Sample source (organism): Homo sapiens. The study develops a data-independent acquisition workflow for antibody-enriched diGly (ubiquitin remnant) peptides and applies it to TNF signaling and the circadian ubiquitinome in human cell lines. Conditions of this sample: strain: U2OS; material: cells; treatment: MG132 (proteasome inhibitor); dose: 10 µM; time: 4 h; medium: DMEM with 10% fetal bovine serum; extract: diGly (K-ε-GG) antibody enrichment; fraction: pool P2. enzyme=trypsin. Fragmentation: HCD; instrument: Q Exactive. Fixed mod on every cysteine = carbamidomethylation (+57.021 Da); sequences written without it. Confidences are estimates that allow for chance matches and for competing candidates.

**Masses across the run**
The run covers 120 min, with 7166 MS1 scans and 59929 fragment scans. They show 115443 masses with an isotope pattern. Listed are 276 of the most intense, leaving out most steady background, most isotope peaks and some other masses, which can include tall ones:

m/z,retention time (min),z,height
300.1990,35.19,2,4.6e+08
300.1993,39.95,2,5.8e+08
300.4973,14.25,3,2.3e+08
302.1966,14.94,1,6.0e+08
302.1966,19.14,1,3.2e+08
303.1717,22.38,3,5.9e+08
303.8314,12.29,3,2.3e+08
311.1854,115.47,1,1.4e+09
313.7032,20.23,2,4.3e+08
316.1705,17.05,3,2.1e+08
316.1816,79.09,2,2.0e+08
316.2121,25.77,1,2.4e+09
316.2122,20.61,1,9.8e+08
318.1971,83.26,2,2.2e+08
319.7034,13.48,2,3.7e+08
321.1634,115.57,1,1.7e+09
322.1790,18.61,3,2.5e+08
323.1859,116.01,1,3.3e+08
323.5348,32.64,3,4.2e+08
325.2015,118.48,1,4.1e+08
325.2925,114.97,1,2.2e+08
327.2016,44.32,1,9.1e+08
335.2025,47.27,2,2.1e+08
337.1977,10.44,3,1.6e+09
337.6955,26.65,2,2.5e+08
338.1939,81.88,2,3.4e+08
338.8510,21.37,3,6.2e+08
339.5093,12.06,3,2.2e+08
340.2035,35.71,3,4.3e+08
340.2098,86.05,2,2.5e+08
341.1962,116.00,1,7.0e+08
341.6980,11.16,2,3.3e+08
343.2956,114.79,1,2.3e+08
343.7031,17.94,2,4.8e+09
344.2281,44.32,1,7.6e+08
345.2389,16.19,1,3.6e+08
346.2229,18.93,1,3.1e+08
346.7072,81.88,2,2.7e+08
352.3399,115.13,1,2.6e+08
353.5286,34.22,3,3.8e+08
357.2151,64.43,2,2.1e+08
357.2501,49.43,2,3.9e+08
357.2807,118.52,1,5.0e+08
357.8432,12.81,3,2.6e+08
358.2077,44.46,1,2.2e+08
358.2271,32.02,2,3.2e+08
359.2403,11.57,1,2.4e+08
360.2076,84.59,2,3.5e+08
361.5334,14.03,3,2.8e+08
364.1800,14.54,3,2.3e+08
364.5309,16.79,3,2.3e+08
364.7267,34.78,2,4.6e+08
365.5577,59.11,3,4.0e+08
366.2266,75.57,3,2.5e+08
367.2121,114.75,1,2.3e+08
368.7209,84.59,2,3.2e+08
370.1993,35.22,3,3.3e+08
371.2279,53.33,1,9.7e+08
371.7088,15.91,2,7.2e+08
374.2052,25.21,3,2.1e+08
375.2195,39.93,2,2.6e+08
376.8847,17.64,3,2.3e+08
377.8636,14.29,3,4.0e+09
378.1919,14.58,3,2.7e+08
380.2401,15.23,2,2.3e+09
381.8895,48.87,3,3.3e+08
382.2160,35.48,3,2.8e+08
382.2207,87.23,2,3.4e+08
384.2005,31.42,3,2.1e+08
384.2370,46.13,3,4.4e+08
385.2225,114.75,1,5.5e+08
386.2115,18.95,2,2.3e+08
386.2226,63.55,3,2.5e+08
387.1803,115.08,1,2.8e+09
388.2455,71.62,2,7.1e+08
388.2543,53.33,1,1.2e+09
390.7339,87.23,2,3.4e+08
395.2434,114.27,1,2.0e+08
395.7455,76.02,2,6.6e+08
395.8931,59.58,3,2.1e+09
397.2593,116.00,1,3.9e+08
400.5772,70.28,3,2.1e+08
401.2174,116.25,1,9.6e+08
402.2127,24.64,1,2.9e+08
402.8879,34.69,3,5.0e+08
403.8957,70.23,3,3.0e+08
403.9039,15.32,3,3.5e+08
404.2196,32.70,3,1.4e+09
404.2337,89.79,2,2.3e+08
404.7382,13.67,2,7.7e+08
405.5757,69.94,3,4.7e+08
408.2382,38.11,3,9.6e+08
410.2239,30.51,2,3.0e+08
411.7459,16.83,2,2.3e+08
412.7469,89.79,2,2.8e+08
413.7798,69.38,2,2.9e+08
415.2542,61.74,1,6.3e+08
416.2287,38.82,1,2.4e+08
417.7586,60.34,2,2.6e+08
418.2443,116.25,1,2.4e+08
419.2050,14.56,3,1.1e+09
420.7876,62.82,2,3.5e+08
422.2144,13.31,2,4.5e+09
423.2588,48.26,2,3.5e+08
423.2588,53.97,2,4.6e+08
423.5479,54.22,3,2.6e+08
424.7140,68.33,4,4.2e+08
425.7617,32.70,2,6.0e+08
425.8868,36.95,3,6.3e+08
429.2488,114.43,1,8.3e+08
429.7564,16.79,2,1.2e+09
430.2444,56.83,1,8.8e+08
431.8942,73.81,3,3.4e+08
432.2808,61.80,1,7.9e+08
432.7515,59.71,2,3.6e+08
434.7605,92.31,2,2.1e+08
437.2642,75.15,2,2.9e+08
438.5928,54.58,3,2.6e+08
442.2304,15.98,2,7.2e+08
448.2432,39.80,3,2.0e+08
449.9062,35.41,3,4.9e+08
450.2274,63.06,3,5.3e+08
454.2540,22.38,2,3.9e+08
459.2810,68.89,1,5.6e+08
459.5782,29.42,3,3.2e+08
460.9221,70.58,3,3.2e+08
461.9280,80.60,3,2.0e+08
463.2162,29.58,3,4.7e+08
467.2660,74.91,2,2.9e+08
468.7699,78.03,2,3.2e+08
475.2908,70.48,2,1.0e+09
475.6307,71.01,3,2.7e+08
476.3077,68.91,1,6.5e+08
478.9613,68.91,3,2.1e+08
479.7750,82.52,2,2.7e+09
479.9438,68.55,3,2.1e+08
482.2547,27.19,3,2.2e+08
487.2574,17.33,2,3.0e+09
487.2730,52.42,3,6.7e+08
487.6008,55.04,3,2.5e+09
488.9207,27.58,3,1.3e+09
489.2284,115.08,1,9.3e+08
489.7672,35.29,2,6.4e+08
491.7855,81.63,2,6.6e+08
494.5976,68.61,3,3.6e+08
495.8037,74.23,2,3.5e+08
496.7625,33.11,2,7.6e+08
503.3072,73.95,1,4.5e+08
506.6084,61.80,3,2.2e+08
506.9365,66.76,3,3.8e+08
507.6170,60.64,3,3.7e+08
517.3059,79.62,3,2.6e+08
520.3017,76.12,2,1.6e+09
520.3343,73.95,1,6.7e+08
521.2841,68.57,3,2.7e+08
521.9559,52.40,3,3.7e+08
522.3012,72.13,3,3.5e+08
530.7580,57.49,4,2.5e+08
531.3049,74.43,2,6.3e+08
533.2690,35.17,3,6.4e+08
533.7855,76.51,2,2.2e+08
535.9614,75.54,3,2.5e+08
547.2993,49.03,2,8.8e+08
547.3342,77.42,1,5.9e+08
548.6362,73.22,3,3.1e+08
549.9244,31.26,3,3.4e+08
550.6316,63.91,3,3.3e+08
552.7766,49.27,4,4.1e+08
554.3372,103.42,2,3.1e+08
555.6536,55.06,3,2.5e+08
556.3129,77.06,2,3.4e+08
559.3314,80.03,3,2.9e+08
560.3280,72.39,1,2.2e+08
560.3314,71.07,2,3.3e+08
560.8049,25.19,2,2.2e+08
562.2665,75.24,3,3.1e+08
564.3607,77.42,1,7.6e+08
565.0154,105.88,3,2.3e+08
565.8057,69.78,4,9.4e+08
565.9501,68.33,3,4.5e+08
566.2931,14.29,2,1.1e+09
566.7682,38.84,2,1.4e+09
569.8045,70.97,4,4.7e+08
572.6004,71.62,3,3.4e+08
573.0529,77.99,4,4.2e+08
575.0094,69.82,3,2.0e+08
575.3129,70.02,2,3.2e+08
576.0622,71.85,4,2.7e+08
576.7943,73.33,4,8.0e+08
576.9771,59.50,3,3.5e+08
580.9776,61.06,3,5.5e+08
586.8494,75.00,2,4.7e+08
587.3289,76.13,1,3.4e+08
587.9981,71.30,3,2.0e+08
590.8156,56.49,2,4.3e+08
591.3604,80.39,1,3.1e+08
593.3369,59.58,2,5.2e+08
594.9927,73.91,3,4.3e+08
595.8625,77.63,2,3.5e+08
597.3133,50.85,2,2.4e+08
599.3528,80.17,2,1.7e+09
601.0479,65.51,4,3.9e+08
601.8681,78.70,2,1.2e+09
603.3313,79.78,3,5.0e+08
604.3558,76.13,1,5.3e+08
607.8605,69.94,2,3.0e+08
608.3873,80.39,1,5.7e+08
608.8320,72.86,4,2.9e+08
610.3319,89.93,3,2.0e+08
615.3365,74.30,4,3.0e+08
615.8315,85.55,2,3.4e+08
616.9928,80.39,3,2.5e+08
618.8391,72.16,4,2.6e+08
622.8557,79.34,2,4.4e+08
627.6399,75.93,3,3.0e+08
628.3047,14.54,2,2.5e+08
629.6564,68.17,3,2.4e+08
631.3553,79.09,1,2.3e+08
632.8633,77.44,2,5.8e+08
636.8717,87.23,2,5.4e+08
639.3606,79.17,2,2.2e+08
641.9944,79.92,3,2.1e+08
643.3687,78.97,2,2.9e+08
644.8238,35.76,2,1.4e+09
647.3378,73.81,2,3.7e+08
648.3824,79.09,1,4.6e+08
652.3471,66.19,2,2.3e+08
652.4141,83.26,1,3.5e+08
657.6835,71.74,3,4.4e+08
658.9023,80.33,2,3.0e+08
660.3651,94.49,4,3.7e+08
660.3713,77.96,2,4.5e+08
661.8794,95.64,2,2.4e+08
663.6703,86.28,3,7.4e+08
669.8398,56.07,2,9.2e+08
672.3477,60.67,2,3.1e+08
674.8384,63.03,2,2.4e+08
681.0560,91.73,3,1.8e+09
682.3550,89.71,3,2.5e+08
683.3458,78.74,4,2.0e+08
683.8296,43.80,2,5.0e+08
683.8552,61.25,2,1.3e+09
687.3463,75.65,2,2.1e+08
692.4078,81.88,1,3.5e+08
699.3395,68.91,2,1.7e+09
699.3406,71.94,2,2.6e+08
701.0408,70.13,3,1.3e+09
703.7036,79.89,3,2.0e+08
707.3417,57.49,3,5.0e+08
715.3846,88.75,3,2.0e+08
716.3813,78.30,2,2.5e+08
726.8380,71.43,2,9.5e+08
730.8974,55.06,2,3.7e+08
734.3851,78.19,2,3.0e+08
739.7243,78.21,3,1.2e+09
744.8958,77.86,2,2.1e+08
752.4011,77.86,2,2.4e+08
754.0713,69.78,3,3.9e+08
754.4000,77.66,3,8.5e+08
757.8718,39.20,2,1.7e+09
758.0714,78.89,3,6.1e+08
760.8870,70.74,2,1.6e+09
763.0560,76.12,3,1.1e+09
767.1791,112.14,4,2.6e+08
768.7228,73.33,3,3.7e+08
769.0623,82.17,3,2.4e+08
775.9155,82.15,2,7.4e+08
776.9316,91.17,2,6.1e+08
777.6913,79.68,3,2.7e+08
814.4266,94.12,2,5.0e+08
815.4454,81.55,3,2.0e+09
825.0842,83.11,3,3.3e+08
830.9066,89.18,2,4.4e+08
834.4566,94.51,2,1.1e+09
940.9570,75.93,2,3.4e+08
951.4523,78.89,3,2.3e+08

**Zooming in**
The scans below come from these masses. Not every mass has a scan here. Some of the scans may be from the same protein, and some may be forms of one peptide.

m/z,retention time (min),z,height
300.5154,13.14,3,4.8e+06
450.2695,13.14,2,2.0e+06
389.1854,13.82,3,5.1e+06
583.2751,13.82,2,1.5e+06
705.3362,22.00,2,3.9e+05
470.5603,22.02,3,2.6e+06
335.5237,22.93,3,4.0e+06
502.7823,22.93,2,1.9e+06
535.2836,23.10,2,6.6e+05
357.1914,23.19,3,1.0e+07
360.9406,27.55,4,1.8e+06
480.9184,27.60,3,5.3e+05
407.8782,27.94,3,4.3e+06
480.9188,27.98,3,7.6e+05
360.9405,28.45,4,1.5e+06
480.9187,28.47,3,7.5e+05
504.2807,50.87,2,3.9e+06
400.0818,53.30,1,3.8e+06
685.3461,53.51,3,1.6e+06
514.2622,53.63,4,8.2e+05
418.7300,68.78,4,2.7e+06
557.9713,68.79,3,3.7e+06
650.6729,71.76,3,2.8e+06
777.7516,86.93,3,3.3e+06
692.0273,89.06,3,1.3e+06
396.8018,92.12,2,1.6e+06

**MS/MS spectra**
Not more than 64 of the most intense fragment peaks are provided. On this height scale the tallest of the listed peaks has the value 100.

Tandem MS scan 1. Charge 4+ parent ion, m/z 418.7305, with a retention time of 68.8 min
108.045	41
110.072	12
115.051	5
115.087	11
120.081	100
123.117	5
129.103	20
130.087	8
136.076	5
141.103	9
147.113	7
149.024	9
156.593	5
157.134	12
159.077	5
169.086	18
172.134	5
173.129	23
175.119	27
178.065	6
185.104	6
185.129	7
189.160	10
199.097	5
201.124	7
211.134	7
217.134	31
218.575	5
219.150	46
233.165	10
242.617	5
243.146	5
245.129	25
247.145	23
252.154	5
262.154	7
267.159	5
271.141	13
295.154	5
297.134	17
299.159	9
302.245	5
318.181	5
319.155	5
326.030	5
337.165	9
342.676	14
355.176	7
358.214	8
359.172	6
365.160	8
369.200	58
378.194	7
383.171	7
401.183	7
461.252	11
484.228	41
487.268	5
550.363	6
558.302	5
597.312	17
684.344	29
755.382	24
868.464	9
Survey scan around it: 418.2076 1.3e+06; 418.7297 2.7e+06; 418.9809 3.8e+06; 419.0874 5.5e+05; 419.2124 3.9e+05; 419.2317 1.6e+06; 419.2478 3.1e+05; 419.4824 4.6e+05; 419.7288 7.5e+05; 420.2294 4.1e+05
What each peak is:
m/z 175.119: y1
m/z 156.593: y2++
m/z 369.200: y3
m/z 185.104: y3++
m/z 484.228: y4
m/z 242.617: y4++
m/z 597.312: y5
m/z 299.159: y5++
m/z 684.344: y6
m/z 342.676: y6++
m/z 755.382: y7
m/z 378.194: y7++
m/z 868.464: y8
m/z 247.145: b2
m/z 318.181: b3
m/z 295.154: y2-NH3
m/z 219.150: a2
m/z 157.134: int(LA-CO)
m/z 159.077: int(AS)
m/z 173.129: int(SL-CO)
m/z 185.129: int(LA)
m/z 201.124: int(SL)
m/z 217.134: int(PF-CO)
m/z 245.129: int(PF)
m/z 358.214: int(PFL)
m/z 461.252: int(FAK(gg))
m/z 487.268: int(K(gg)PF)
m/z 558.302: int(FAK(gg)P)
m/z 110.072: immonium H
m/z 120.081: immonium F
Putative peptide: VFAK(gg)PFLASLDGHR - 0.99

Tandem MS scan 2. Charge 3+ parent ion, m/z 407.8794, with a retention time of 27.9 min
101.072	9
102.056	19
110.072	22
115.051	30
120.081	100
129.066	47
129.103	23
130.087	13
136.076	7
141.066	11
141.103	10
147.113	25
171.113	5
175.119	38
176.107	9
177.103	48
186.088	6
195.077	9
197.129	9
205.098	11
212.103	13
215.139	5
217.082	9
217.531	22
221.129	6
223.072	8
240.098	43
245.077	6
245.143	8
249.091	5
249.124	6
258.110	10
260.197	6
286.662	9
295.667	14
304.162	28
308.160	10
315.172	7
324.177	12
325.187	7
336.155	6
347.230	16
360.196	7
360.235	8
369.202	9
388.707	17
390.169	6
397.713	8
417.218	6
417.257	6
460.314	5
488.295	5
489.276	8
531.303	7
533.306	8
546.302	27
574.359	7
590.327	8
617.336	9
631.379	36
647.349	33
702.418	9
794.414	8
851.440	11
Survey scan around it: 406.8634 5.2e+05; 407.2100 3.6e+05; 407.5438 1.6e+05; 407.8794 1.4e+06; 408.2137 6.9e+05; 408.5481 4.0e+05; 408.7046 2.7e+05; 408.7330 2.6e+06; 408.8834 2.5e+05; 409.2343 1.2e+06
What each peak is:
m/z 175.119: y1
m/z 304.162: y2
m/z 546.302: y3
m/z 647.349: y4
m/z 324.177: y4++
m/z 794.414: y5
m/z 397.713: y5++
m/z 851.440: y6
m/z 258.110: b2
m/z 315.172: y4-H2O++
m/z 388.707: y5-H2O++
m/z 417.218: y6-H2O++
m/z 240.098: b2-H2O
m/z 102.056: a1
m/z 101.072: immonium Q
m/z 120.081: immonium F
Putative peptide: EQIGFTK(gg)ER - 0.99

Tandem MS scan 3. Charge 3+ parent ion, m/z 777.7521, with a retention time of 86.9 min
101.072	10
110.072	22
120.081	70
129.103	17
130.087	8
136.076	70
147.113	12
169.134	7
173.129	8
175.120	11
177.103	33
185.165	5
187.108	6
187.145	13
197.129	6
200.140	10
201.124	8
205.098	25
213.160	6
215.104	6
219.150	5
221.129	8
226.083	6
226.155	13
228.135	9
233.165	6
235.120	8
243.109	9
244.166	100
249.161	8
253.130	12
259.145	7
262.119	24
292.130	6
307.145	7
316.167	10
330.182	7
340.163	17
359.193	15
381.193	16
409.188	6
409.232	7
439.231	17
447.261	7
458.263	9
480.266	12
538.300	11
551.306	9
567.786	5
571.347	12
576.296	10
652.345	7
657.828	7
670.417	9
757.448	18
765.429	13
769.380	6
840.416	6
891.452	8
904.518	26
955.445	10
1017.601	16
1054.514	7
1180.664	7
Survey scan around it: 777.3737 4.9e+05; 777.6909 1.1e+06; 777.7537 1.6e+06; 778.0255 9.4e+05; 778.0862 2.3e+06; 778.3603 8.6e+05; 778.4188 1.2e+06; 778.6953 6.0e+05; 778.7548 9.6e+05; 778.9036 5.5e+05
What each peak is:
m/z 147.113: y1
m/z 244.166: y2
m/z 359.193: y3
m/z 458.263: y4
m/z 571.347: y5
m/z 670.417: y6
m/z 757.448: y7
m/z 904.518: y8
m/z 1017.601: y9
m/z 1180.664: y10
m/z 340.163: b3
m/z 439.231: b4
m/z 538.300: b5
m/z 652.345: b6
m/z 765.429: b7
m/z 576.296: b11++
m/z 657.828: b12++
m/z 129.103: y1-H2O
m/z 130.087: y1-NH3
m/z 226.155: y2-H2O
m/z 567.786: b11-NH3++
m/z 185.165: int(VI-CO)
m/z 187.108: int(SV)
m/z 200.140: int(NL-CO)
m/z 213.160: int(VI)
m/z 215.104: int(VD)
m/z 228.135: int(NL)
m/z 243.109: int(NQ)
m/z 292.130: int(QY)
m/z 447.261: int(LFSV)
m/z 101.072: immonium Q
m/z 110.072: immonium H
m/z 120.081: immonium F
m/z 136.076: immonium Y
Putative peptide: TTHVVNLGSNQYLFSVIVDPK - 0.99

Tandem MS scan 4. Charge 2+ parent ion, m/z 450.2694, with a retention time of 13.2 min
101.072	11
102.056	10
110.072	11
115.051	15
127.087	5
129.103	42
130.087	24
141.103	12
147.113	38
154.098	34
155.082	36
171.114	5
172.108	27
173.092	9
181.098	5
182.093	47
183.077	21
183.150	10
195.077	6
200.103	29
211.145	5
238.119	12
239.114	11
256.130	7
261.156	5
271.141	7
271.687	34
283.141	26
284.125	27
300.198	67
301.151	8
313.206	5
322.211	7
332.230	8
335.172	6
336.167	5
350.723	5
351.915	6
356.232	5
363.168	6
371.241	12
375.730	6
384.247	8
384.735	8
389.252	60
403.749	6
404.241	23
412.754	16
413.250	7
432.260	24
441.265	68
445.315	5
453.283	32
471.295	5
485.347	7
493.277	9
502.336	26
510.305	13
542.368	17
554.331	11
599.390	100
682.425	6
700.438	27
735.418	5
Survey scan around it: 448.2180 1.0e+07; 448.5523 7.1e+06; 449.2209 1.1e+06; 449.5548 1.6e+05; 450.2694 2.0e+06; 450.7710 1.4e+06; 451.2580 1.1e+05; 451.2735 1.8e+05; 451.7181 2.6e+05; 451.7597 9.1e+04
What each peak is:
m/z 147.113: y1
m/z 389.252: y2
m/z 502.336: y3
m/z 599.390: y4
m/z 300.198: y4++
m/z 700.438: y5
m/z 350.723: y5++
m/z 200.103: b2
m/z 301.151: b3
m/z 129.103: y1-H2O
m/z 130.087: y1-NH3
m/z 371.241: y2-H2O
m/z 682.425: y5-H2O
m/z 182.093: b2-H2O
m/z 183.077: b2-NH3
m/z 283.141: b3-H2O
m/z 284.125: b3-NH3
m/z 493.277: b5-H2O
m/z 735.418: b6-H2O
m/z 101.072: a1
m/z 172.108: a2
m/z 441.265: p-H2O++
m/z 155.082: int(AT-H2O)
m/z 173.092: int(AT)
m/z 183.150: int(PL-CO)
m/z 211.145: int(PL)
m/z 356.232: int(LK(gg))
m/z 453.283: int(PLK(gg))
m/z 554.331: int(TPLK(gg))
Putative peptide: QATPLK(gg)K - 0.99

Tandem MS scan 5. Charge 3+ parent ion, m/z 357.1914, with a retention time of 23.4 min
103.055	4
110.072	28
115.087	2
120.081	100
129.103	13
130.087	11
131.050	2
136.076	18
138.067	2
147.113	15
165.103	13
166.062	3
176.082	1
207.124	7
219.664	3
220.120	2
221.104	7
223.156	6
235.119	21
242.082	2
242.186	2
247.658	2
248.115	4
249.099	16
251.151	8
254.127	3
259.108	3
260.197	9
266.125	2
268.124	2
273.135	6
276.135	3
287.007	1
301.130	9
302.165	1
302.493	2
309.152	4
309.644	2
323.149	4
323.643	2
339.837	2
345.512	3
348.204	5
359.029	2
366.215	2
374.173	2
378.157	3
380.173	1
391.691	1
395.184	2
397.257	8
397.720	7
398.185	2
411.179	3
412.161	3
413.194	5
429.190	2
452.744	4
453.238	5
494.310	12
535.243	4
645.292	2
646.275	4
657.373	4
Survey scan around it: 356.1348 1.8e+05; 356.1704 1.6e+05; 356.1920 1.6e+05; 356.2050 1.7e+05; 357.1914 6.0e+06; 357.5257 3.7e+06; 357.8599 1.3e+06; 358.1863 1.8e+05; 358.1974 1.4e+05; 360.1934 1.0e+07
What each peak is:
m/z 147.113: y1
m/z 260.197: y2
m/z 397.257: y3
m/z 494.310: y4
m/z 247.658: y4++
m/z 657.373: y5
m/z 397.720: y6++
m/z 276.135: b2
m/z 413.194: b3
m/z 129.103: y1-H2O
m/z 130.087: y1-NH3
m/z 242.186: y2-H2O
m/z 453.238: y7-NH3++
m/z 259.108: b2-NH3
m/z 395.184: b3-H2O
m/z 207.124: int(PH-CO)
m/z 223.156: int(HI-CO)
m/z 235.119: int(PH)
m/z 251.151: int(HI)
m/z 266.125: int(QH)
m/z 273.135: int(HY-CO)
m/z 301.130: int(HY)
m/z 348.204: int(PHI)
m/z 398.185: int(HYP)
m/z 429.190: int(QHY)
m/z 535.243: int(HYPH)
m/z 110.072: immonium H
m/z 120.081: immonium F
m/z 136.076: immonium Y
Putative peptide: FQHYPHIK - 0.99

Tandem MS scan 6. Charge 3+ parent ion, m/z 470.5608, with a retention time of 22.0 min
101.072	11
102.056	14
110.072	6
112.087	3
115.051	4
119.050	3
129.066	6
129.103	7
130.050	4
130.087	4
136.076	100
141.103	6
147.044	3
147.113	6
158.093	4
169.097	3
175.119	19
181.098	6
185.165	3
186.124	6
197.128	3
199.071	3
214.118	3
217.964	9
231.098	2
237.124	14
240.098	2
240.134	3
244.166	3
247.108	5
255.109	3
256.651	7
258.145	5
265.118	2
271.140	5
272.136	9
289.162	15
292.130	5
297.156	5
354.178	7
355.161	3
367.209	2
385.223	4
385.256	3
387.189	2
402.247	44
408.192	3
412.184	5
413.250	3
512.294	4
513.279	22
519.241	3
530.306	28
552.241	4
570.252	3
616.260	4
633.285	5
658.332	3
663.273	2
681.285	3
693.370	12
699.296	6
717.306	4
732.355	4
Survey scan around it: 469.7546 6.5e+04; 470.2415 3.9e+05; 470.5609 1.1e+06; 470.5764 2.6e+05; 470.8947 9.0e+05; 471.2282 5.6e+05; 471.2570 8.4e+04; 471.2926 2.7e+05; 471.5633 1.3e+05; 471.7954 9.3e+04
What each peak is:
m/z 175.119: y1
m/z 289.162: y2
m/z 402.247: y3
m/z 530.306: y4
m/z 693.370: y5
m/z 717.306: b5
m/z 158.093: y1-NH3
m/z 272.136: y2-NH3
m/z 385.223: y3-NH3
m/z 512.294: y4-H2O
m/z 513.279: y4-NH3
m/z 354.178: b2-H2O
m/z 355.161: b2-NH3
m/z 570.252: b4-H2O
m/z 699.296: b5-H2O
m/z 102.056: a1
m/z 231.098: int(TE)
m/z 292.130: int(YQ)
m/z 101.072: immonium Q
m/z 112.087: immonium R-NH3
m/z 136.076: immonium Y
Putative peptide: EK(gg)DTEYQLNR - 0.99

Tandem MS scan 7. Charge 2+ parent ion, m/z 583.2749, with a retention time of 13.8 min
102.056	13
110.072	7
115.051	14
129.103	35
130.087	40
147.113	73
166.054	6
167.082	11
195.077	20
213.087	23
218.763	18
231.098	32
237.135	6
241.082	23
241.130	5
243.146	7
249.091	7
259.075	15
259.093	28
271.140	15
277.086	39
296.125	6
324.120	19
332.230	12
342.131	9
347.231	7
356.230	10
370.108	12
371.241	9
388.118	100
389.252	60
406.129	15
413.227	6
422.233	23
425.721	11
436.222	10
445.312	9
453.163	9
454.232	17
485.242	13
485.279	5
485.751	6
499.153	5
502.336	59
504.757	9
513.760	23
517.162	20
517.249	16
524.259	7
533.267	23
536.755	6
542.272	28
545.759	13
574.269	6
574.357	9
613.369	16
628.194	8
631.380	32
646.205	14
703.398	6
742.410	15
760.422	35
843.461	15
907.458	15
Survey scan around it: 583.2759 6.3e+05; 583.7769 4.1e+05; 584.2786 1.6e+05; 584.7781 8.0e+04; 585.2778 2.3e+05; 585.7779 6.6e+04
What each peak is:
m/z 147.113: y1
m/z 389.252: y2
m/z 502.336: y3
m/z 631.380: y4
m/z 760.422: y5
m/z 907.458: y6
m/z 454.232: y6++
m/z 259.093: b2
m/z 406.129: b3
m/z 129.103: y1-H2O
m/z 130.087: y1-NH3
m/z 371.241: y2-H2O
m/z 613.369: y4-H2O
m/z 742.410: y5-H2O
m/z 843.461: y6-CH4SO
m/z 422.233: y6-CH4SO++
m/z 241.082: b2-H2O
m/z 342.131: b3-CH4SO
m/z 388.118: b3-H2O
m/z 517.162: b4-H2O
m/z 646.205: b5-H2O
m/z 102.056: a1
m/z 231.098: a2
m/z 574.269: p-H2O++
m/z 249.091: int(EM(ox)-CO)
m/z 259.075: int(EM(ox)-H2O)
m/z 277.086: int(EM(ox))
m/z 356.230: int(LK(gg))
Putative peptide: EEM(ox)EELK(gg)K - 0.99

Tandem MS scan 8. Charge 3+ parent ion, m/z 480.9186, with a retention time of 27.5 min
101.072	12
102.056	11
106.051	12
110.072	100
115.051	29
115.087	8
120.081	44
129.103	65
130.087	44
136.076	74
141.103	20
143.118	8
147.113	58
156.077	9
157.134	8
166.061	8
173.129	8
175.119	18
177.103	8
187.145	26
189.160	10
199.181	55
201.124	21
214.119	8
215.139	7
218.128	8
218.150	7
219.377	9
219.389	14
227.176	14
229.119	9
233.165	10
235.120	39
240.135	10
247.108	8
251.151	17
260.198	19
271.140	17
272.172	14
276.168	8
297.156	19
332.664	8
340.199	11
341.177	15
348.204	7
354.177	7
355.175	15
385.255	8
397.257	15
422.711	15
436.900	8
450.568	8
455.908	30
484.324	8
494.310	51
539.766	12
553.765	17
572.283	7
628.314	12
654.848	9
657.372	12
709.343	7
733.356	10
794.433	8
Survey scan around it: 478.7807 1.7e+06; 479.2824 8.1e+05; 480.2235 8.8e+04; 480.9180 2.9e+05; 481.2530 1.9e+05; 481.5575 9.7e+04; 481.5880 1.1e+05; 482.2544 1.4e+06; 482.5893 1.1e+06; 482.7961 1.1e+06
Compared with scan 5, this peptide measures about 371.18 Da heavier. The peaks in common include that scan's y1, y2, y3, y4 and y5.
What each peak is:
m/z 147.113: y1
m/z 260.198: y2
m/z 397.257: y3
m/z 494.310: y4
m/z 657.372: y5
m/z 794.433: y6
m/z 129.103: y1-H2O
m/z 130.087: y1-NH3
m/z 354.177: b2-H2O
m/z 102.056: a1
m/z 348.204: int(PHI)
m/z 101.072: immonium Q
m/z 110.072: immonium H
m/z 120.081: immonium F
m/z 136.076: immonium Y
Putative peptide: EK(gg)FQHYPHIK - 0.99

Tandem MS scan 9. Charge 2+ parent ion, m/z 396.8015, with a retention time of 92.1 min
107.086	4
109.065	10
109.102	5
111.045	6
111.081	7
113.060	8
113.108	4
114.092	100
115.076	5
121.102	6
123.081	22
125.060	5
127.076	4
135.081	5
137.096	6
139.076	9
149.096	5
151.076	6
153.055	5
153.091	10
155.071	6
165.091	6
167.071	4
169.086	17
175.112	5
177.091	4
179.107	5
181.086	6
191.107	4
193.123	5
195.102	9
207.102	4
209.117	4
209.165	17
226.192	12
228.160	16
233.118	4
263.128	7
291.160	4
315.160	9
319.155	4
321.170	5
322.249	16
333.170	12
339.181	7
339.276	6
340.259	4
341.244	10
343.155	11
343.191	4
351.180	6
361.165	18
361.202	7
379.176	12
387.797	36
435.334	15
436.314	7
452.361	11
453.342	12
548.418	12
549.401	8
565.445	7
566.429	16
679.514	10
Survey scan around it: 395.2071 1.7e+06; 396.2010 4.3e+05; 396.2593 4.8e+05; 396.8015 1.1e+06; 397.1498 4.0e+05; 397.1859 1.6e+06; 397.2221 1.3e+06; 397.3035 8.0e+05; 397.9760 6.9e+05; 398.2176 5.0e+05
What each peak is: none
Putative peptide: no reliable match

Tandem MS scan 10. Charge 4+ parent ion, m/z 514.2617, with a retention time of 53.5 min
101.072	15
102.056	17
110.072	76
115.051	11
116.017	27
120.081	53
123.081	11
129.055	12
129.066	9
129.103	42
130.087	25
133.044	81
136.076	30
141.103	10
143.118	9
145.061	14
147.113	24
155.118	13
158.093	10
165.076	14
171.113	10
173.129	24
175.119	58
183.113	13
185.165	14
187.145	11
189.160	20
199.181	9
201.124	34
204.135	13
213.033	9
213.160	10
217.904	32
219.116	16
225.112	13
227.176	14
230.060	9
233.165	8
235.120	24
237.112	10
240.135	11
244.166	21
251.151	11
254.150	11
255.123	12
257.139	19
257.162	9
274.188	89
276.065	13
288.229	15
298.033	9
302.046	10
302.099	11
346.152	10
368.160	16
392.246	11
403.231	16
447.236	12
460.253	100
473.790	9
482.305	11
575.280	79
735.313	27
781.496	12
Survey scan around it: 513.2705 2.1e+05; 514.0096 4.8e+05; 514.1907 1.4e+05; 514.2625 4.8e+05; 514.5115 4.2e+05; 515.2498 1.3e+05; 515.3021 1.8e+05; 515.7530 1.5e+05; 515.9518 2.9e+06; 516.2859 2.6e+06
What each peak is:
m/z 175.119: y1
m/z 274.188: y2
m/z 403.231: y3
m/z 460.253: y4
m/z 575.280: y5
m/z 735.313: y6
m/z 368.160: y6++
m/z 235.120: b2
m/z 158.093: y1-NH3
m/z 257.162: y2-NH3
m/z 346.152: b3-H2O
m/z 302.099: int(DGE)
m/z 102.056: immonium E
m/z 110.072: immonium H
m/z 133.044: immonium C(cam)
Putative peptide: HPEK(gg)LATVLSGACDGEVR picked at isotope +1 - 0.90

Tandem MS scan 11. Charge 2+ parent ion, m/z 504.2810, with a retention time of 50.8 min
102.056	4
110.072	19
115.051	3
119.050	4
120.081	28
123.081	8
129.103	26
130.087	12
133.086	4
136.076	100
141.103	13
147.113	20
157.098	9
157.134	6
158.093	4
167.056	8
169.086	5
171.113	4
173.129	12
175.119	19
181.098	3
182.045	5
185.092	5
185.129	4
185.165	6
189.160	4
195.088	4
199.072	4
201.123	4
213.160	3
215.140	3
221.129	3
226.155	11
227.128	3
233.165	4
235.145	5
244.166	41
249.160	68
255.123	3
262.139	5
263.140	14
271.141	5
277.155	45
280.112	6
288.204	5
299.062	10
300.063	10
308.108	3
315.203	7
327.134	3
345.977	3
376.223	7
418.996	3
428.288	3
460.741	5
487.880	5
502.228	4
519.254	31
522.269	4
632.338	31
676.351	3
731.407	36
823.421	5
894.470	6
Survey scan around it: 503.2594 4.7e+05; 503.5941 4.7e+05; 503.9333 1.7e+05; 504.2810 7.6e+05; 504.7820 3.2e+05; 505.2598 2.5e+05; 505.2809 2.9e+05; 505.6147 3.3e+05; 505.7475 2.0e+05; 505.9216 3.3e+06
What each peak is:
m/z 175.119: y1
m/z 519.254: y5
m/z 632.338: y6
m/z 731.407: y7
m/z 894.470: y8
m/z 277.155: b2
m/z 376.223: b3
m/z 158.093: y1-NH3
m/z 502.228: y5-NH3
m/z 249.160: a2
m/z 171.113: int(IG)
m/z 185.165: int(VI-CO)
m/z 213.160: int(VI)
m/z 235.145: int(YV-CO)
m/z 263.140: int(YV)
m/z 102.056: immonium E
m/z 136.076: immonium Y
Putative peptide: LYVIGTGER - 0.80

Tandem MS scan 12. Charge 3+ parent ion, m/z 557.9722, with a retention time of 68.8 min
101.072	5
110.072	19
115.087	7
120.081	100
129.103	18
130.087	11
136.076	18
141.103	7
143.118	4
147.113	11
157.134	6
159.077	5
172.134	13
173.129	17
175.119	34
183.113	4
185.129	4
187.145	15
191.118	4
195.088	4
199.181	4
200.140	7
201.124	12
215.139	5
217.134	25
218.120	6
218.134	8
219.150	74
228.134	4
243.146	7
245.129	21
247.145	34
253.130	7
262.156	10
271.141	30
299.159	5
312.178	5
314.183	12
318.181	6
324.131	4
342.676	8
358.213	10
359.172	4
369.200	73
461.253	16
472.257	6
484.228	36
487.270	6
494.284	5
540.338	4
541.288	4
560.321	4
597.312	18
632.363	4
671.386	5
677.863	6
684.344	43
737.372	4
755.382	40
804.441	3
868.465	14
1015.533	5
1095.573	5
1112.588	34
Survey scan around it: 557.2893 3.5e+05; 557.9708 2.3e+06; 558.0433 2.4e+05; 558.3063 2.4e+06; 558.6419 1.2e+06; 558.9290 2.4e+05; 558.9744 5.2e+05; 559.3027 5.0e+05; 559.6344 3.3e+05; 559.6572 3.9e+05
The same neutral mass as scan 1, at another charge and at about the same time. Recurring here: scan 1's y3, y4, y5, y5++, y6, y6++, y7 and y8.
What each peak is:
m/z 175.119: y1
m/z 312.178: y2
m/z 369.200: y3
m/z 484.228: y4
m/z 597.312: y5
m/z 299.159: y5++
m/z 684.344: y6
m/z 342.676: y6++
m/z 755.382: y7
m/z 868.465: y8
m/z 1015.533: y9
m/z 1112.588: y10
m/z 677.863: y11++
m/z 247.145: b2
m/z 318.181: b3
m/z 560.321: b4
m/z 804.441: b6
m/z 737.372: y7-H2O
m/z 219.150: a2
m/z 157.134: int(LA-CO)
m/z 159.077: int(AS)
m/z 173.129: int(SL-CO)
m/z 183.113: int(SL-H2O)
m/z 185.129: int(LA)
m/z 195.088: int(GH)
m/z 201.124: int(SL)
m/z 217.134: int(PF-CO)
m/z 245.129: int(PF)
m/z 314.183: int(AK(gg))
m/z 358.213: int(PFL)
m/z 461.253: int(FAK(gg))
m/z 487.270: int(K(gg)PF)
m/z 110.072: immonium H
m/z 120.081: immonium F
Putative peptide: VFAK(gg)PFLASLDGHR - 0.99

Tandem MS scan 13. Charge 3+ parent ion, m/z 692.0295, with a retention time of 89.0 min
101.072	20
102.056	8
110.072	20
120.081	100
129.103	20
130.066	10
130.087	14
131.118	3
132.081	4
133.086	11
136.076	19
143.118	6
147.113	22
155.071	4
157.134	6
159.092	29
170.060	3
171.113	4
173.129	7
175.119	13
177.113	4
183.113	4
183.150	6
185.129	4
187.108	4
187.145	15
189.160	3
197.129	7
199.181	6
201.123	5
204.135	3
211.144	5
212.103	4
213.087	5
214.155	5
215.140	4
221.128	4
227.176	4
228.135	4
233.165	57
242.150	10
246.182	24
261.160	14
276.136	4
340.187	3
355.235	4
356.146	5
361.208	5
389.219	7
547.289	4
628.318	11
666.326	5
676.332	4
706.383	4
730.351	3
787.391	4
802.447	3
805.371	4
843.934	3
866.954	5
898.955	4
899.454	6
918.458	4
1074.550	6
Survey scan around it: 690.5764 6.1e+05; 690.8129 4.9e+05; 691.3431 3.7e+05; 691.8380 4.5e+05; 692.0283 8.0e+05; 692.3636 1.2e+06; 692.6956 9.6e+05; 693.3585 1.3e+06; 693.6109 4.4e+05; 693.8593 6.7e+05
What each peak is:
m/z 147.113: y1
m/z 246.182: y2
m/z 361.208: y3
m/z 547.289: y4
m/z 676.332: y5
m/z 805.371: y6
m/z 918.458: y7
m/z 1074.550: y9
m/z 730.351: y12++
m/z 261.160: b2
m/z 389.219: b3
m/z 129.103: y1-H2O
m/z 130.087: y1-NH3
m/z 898.955: y15-NH3++
m/z 233.165: a2
m/z 199.181: int(LL-CO)
m/z 214.155: int(LQ-CO)
m/z 227.176: int(LL)
m/z 242.150: int(LQ)
m/z 355.235: int(LQL)
m/z 101.072: immonium Q
m/z 102.056: immonium E
m/z 110.072: immonium H
m/z 120.081: immonium F
m/z 159.092: immonium W
m/z 899.454: y15-NH3++ isotope
Putative peptide: FLQLLM(ox)THGVLEEWDVK - 0.99

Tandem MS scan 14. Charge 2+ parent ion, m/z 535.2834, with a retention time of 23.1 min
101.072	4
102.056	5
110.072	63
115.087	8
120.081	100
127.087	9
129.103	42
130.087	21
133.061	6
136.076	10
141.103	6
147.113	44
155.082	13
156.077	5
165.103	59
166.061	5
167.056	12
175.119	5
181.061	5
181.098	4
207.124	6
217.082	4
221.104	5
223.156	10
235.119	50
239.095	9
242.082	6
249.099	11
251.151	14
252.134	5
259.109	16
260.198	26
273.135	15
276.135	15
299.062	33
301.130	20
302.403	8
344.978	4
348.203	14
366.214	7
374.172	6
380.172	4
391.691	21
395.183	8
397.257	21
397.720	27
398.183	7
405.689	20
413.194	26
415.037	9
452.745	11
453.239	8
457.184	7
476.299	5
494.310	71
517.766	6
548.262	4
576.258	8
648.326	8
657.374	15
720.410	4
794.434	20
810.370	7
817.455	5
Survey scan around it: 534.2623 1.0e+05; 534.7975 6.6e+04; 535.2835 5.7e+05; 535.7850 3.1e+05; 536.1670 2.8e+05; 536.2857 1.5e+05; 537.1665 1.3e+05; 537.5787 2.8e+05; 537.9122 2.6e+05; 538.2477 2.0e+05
The same neutral mass as scan 5, in a different charge state and at about the same time. Shared peaks include that scan's b2, b3, y1, y2, y3, y4, y5 and y6++.
What each peak is:
m/z 147.113: y1
m/z 260.198: y2
m/z 397.257: y3
m/z 494.310: y4
m/z 657.374: y5
m/z 794.434: y6
m/z 397.720: y6++
m/z 276.135: b2
m/z 413.194: b3
m/z 576.258: b4
m/z 810.370: b6
m/z 405.689: b6++
m/z 129.103: y1-H2O
m/z 130.087: y1-NH3
m/z 476.299: y4-H2O
m/z 453.239: y7-NH3++
m/z 259.109: b2-NH3
m/z 395.183: b3-H2O
m/z 548.262: a4
m/z 207.124: int(PH-CO)
m/z 223.156: int(HI-CO)
m/z 235.119: int(PH)
m/z 251.151: int(HI)
m/z 273.135: int(HY-CO)
m/z 301.130: int(HY)
m/z 348.203: int(PHI)
m/z 398.183: int(HYP)
m/z 101.072: immonium Q
m/z 110.072: immonium H
m/z 120.081: immonium F
m/z 136.076: immonium Y
Putative peptide: FQHYPHIK - 0.99

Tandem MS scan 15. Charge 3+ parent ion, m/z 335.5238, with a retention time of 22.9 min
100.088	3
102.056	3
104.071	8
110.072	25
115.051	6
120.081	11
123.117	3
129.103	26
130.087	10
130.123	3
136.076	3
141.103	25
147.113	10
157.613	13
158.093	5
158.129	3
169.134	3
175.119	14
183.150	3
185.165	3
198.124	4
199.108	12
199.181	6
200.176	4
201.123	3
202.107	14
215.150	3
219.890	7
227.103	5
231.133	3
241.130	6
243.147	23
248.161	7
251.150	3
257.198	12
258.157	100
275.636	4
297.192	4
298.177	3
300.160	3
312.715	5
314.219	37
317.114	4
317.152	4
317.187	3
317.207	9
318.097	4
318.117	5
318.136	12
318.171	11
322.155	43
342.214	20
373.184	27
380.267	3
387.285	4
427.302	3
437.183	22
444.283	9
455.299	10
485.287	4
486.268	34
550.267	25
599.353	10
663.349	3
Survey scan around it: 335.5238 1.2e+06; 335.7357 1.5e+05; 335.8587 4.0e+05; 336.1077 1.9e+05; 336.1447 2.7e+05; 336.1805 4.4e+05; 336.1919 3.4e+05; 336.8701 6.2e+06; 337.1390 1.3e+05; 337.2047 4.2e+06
What each peak is:
m/z 175.119: y1
m/z 322.155: y2
m/z 437.183: y3
m/z 550.267: y4
m/z 275.636: y4++
m/z 663.349: y5
m/z 342.214: b2
m/z 455.299: b3
m/z 158.093: y1-NH3
m/z 258.157: y2-CH4SO
m/z 373.184: y3-CH4SO
m/z 486.268: y4-CH4SO
m/z 599.353: y5-CH4SO
m/z 215.150: a1
m/z 314.219: a2
m/z 427.302: a3
Putative peptide: K(gg)VILDM(ox)R - 0.99

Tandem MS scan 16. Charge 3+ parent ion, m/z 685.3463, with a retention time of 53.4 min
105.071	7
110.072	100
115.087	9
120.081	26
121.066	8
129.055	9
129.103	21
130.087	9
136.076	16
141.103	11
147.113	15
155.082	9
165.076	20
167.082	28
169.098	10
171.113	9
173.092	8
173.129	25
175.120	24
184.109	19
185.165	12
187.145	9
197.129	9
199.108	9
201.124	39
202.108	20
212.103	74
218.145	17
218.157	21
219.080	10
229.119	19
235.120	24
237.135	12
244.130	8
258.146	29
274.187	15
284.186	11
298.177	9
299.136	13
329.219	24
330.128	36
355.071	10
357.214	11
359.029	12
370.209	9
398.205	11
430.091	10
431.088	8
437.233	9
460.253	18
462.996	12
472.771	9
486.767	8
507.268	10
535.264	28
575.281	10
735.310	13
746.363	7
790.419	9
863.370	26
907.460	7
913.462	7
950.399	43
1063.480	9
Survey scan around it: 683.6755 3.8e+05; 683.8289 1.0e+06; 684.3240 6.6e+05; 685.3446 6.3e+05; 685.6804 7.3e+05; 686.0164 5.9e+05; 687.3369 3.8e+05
What each peak is:
m/z 175.120: y1
m/z 274.187: y2
m/z 460.253: y4
m/z 575.281: y5
m/z 735.310: y6
m/z 863.370: y8
m/z 950.399: y9
m/z 1063.480: y10
m/z 235.120: b2
m/z 790.419: b6
m/z 437.233: b7-H2O++
m/z 486.767: b8-H2O++
m/z 258.146: int(LSG)
m/z 357.214: int(VLSG)
m/z 110.072: immonium H
Putative peptide: HPEK(gg)LATVLSGACDGEVR picked at isotope +1 - 0.99

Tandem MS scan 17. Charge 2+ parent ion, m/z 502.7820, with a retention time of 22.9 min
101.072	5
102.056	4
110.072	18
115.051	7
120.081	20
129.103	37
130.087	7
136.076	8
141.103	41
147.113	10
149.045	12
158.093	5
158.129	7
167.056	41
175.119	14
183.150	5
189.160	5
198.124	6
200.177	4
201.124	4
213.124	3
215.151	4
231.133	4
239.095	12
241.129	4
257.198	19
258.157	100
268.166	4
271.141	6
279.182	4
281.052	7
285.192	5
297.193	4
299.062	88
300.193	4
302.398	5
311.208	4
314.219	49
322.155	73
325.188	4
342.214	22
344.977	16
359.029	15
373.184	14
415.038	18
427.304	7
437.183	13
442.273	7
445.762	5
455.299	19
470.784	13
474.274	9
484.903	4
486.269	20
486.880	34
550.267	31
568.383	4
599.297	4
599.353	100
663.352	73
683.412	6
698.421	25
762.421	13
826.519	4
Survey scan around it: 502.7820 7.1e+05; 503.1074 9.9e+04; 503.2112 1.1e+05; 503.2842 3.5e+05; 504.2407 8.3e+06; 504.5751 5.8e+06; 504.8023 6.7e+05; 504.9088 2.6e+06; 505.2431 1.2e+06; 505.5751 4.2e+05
The same neutral mass as scan 15, in a different charge state and at about the same time. Shared peaks include scan 15's b2, b3, y1, y2, y3, y4 and y5.
What each peak is:
m/z 175.119: y1
m/z 322.155: y2
m/z 437.183: y3
m/z 550.267: y4
m/z 663.352: y5
m/z 762.421: y6
m/z 342.214: b2
m/z 455.299: b3
m/z 568.383: b4
m/z 683.412: b5
m/z 158.093: y1-NH3
m/z 258.157: y2-CH4SO
m/z 373.184: y3-CH4SO
m/z 486.269: y4-CH4SO
m/z 599.353: y5-CH4SO
m/z 698.421: y6-CH4SO
m/z 325.188: b2-NH3
m/z 215.151: a1
m/z 314.219: a2
m/z 427.304: a3
m/z 470.784: p-CH4SO++
Putative peptide: K(gg)VILDM(ox)R - 0.99

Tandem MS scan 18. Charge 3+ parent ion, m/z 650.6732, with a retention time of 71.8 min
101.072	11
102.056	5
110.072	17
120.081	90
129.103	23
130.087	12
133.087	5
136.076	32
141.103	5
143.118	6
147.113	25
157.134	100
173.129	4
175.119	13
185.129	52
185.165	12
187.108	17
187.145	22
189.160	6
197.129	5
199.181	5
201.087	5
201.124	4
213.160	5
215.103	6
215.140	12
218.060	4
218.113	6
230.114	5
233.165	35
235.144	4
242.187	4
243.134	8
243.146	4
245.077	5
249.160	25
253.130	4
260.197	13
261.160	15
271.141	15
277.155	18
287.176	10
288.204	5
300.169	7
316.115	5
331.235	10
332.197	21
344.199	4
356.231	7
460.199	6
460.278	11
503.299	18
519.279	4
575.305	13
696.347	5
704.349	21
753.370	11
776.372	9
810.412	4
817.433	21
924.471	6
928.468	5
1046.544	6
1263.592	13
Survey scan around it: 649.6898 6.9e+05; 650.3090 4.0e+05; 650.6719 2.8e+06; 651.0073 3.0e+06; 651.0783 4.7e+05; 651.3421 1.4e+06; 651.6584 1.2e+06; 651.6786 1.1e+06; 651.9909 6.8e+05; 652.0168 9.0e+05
What each peak is:
m/z 147.113: y1
m/z 260.197: y2
m/z 331.235: y3
m/z 460.278: y4
m/z 575.305: y5
m/z 704.349: y6
m/z 817.433: y7
m/z 1046.544: y9
m/z 1263.592: y11
m/z 753.370: y12++
m/z 185.129: b2
m/z 332.197: b3
m/z 129.103: y1-H2O
m/z 130.087: y1-NH3
m/z 242.187: y2-H2O
m/z 928.468: y8-NH3
m/z 157.134: a2
m/z 201.087: int(EA)
m/z 215.140: int(LE-CO)
m/z 218.060: int(GC)
m/z 230.114: int(TQ)
m/z 233.165: int(LF-CO)
m/z 243.134: int(LE)
m/z 245.077: int(ED)
m/z 261.160: int(LF)
m/z 300.169: int(K(gg)G)
m/z 316.115: int(DEA)
m/z 356.231: int(LK(gg))
m/z 460.199: int(K(gg)GC)
m/z 503.299: int(FLK(gg))
m/z 101.072: immonium Q
m/z 102.056: immonium E
m/z 120.081: immonium F
Putative peptide: ALFLK(gg)GCTQLEDEALK - 0.99

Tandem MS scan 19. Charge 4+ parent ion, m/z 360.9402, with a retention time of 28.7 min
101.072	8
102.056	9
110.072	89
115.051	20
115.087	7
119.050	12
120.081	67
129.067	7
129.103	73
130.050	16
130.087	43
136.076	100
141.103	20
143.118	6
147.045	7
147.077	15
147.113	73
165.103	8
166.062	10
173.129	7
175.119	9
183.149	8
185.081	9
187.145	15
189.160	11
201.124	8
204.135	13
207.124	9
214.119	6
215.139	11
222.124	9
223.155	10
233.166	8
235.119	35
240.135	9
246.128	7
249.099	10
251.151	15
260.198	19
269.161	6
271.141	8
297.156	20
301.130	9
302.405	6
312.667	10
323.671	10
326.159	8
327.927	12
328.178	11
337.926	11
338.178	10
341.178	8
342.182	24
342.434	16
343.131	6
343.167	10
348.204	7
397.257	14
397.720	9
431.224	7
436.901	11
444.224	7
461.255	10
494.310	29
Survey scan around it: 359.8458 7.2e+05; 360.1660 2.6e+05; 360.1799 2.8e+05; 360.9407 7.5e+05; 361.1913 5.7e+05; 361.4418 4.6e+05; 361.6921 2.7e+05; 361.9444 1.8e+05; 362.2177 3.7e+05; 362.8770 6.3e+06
The same neutral mass as scan 8, in a different charge state. The peaks in common include scan 8's y1, y2, y3 and y4.
What each peak is:
m/z 147.113: y1
m/z 260.198: y2
m/z 397.257: y3
m/z 494.310: y4
m/z 397.720: y6++
m/z 129.103: y1-H2O
m/z 130.087: y1-NH3
m/z 102.056: a1
m/z 207.124: int(PH-CO)
m/z 223.155: int(HI-CO)
m/z 235.119: int(PH)
m/z 251.151: int(HI)
m/z 301.130: int(HY)
m/z 348.204: int(PHI)
m/z 101.072: immonium Q
m/z 110.072: immonium H
m/z 120.081: immonium F
m/z 136.076: immonium Y
Putative peptide: EK(gg)FQHYPHIK - 0.99

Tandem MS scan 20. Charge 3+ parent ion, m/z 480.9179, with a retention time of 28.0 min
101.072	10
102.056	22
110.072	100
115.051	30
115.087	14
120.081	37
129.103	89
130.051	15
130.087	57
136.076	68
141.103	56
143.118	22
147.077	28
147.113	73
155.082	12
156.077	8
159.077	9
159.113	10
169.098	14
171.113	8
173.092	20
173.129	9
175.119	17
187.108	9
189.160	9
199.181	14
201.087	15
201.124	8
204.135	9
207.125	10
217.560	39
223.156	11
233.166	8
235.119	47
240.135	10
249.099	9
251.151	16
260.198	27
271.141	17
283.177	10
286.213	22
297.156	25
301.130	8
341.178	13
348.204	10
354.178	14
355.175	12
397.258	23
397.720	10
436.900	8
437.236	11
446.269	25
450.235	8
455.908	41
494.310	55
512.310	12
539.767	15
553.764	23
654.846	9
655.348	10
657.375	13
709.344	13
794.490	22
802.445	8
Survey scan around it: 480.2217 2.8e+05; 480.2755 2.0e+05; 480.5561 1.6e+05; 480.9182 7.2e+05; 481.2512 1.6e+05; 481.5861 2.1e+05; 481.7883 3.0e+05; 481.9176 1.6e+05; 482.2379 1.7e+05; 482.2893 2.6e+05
The same neutral mass as scan 19, at another charge. Shared peaks include that scan's y1, y2, y3, y4 and y6++.
What each peak is:
m/z 147.113: y1
m/z 260.198: y2
m/z 397.258: y3
m/z 494.310: y4
m/z 657.375: y5
m/z 397.720: y6++
m/z 129.103: y1-H2O
m/z 130.087: y1-NH3
m/z 354.178: b2-H2O
m/z 102.056: a1
m/z 348.204: int(PHI)
m/z 101.072: immonium Q
m/z 110.072: immonium H
m/z 120.081: immonium F
m/z 136.076: immonium Y
Putative peptide: EK(gg)FQHYPHIK - 0.99

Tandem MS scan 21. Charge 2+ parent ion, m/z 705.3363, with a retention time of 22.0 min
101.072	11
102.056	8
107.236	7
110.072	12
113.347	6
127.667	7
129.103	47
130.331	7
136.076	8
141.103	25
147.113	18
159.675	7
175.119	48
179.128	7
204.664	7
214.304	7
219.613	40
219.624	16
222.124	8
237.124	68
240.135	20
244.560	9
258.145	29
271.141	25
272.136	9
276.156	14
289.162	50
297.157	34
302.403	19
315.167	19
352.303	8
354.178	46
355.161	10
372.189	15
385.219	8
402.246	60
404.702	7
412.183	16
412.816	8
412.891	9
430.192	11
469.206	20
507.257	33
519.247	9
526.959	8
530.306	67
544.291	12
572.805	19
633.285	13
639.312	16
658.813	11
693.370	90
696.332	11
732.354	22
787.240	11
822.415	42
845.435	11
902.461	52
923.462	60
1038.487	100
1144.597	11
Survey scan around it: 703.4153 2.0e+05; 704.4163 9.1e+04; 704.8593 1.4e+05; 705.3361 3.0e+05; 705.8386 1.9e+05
Same neutral mass as scan 6, in a different charge state and at about the same time. Shared peaks include that scan's y1, y2, y3, y4 and y5.
What each peak is:
m/z 175.119: y1
m/z 289.162: y2
m/z 402.246: y3
m/z 530.306: y4
m/z 693.370: y5
m/z 822.415: y6
m/z 923.462: y7
m/z 1038.487: y8
m/z 372.189: b2
m/z 272.136: y2-NH3
m/z 385.219: y3-NH3
m/z 354.178: b2-H2O
m/z 355.161: b2-NH3
m/z 469.206: b3-H2O
m/z 102.056: a1
m/z 696.332: p-H2O++
m/z 101.072: immonium Q
m/z 136.076: immonium Y
Putative peptide: EK(gg)DTEYQLNR - 0.99

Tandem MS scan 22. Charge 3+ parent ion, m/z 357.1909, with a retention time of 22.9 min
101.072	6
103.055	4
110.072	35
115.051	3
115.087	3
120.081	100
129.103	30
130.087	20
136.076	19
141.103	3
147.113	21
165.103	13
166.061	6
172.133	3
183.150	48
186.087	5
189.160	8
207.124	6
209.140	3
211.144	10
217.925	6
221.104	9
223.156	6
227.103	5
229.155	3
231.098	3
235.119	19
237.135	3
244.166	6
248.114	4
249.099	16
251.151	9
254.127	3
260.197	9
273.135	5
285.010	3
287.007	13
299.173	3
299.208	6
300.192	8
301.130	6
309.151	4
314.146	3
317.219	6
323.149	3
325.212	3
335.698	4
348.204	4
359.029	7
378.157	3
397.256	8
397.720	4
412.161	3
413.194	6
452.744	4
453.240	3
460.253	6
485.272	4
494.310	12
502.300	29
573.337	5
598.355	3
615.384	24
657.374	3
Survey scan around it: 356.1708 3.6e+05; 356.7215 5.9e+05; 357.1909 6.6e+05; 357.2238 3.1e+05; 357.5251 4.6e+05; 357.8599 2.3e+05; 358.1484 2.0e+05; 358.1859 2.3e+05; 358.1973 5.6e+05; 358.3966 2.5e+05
The same neutral mass as scan 14, at another charge and at about the same time. Shared peaks include scan 14's b3, y1, y2, y3, y4, y5 and y6++.
What each peak is:
m/z 147.113: y1
m/z 260.197: y2
m/z 397.256: y3
m/z 494.310: y4
m/z 657.374: y5
m/z 397.720: y6++
m/z 413.194: b3
m/z 129.103: y1-H2O
m/z 130.087: y1-NH3
m/z 453.240: y7-NH3++
m/z 348.204: int(PHI)
m/z 101.072: immonium Q
m/z 110.072: immonium H
m/z 120.081: immonium F
m/z 136.076: immonium Y
Putative peptide: FQHYPHIK - 0.99

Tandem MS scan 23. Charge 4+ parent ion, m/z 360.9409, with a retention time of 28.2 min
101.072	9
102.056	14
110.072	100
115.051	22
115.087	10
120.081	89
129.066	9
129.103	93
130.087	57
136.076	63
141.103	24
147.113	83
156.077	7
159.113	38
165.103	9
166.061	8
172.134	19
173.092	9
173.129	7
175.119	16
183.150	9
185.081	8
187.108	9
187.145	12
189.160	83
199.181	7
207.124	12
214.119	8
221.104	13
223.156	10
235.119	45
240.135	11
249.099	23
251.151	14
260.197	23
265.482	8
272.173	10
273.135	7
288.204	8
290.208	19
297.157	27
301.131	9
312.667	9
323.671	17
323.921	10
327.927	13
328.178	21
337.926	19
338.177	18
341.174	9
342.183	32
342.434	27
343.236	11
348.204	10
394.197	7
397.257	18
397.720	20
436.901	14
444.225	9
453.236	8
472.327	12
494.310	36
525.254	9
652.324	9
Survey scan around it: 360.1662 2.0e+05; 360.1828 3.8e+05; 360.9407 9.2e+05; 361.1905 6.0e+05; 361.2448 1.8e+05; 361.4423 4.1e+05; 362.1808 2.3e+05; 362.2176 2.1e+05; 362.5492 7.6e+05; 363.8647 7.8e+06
Same neutral mass as scan 8, in a different charge state. Shared peaks include scan 8's y1, y2, y3 and y4.
What each peak is:
m/z 147.113: y1
m/z 260.197: y2
m/z 397.257: y3
m/z 494.310: y4
m/z 397.720: y6++
m/z 265.482: y6+++
m/z 129.103: y1-H2O
m/z 130.087: y1-NH3
m/z 453.236: y7-NH3++
m/z 102.056: a1
m/z 348.204: int(PHI)
m/z 101.072: immonium Q
m/z 110.072: immonium H
m/z 120.081: immonium F
m/z 136.076: immonium Y
Putative peptide: EK(gg)FQHYPHIK - 0.99

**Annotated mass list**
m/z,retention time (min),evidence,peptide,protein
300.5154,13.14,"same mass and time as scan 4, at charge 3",QATPLK(gg)K,DCAF13
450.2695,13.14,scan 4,QATPLK(gg)K,DCAF13
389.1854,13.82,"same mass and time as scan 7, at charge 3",EEM(ox)EELK(gg)K,OPHN1
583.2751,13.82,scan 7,EEM(ox)EELK(gg)K,OPHN1
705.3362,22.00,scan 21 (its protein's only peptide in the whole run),EK(gg)DTEYQLNR,TBCK (rests on one peptide)
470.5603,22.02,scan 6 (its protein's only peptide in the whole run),EK(gg)DTEYQLNR,TBCK (rests on one peptide)
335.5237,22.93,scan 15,K(gg)VILDM(ox)R,DCAF13
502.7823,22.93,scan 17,K(gg)VILDM(ox)R,DCAF13
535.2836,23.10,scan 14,FQHYPHIK,DCAF13
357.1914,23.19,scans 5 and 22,FQHYPHIK,DCAF13
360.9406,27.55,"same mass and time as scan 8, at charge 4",EK(gg)FQHYPHIK,DCAF13
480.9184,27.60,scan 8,EK(gg)FQHYPHIK,DCAF13
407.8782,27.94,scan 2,EQIGFTK(gg)ER,OPHN1
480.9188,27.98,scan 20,EK(gg)FQHYPHIK,DCAF13
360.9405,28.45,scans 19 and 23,EK(gg)FQHYPHIK,DCAF13
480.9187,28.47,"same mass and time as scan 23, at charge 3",EK(gg)FQHYPHIK,DCAF13
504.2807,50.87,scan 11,LYVIGTGER (uncertain),"NUDCD1, if the peptide is right"
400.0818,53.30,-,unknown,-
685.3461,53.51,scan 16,HPEK(gg)LATVLSGACDGEVR picked at isotope +1,DCAF13
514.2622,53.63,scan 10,HPEK(gg)LATVLSGACDGEVR picked at isotope +1,DCAF13
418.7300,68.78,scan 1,VFAK(gg)PFLASLDGHR,DCAF13
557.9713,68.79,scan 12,VFAK(gg)PFLASLDGHR,DCAF13
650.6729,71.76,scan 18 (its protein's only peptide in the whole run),ALFLK(gg)GCTQLEDEALK,FBXL20 (rests on one peptide)
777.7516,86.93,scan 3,TTHVVNLGSNQYLFSVIVDPK,NUDCD1
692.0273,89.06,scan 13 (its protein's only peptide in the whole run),FLQLLM(ox)THGVLEEWDVK,NSMCE1 (rests on one peptide)
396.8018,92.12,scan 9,unknown,-

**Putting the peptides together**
- Scans 1, 4, 5, 8, 10, 12, 14, 15, 16, 17, 19, 20, 22 and 23: 6 peptides of DDB1- and CUL4-associated factor 13 (DCAF13, Q9NV06). These scans cover residues 53-66, 75-92, 228-240 and 379-388 of its 445 residues.
- Scans 2 and 7: 2 peptides of Oligophrenin-1 (OPHN1, O60890). These scans cover residues 122-130 and 244-251 of its 802 residues.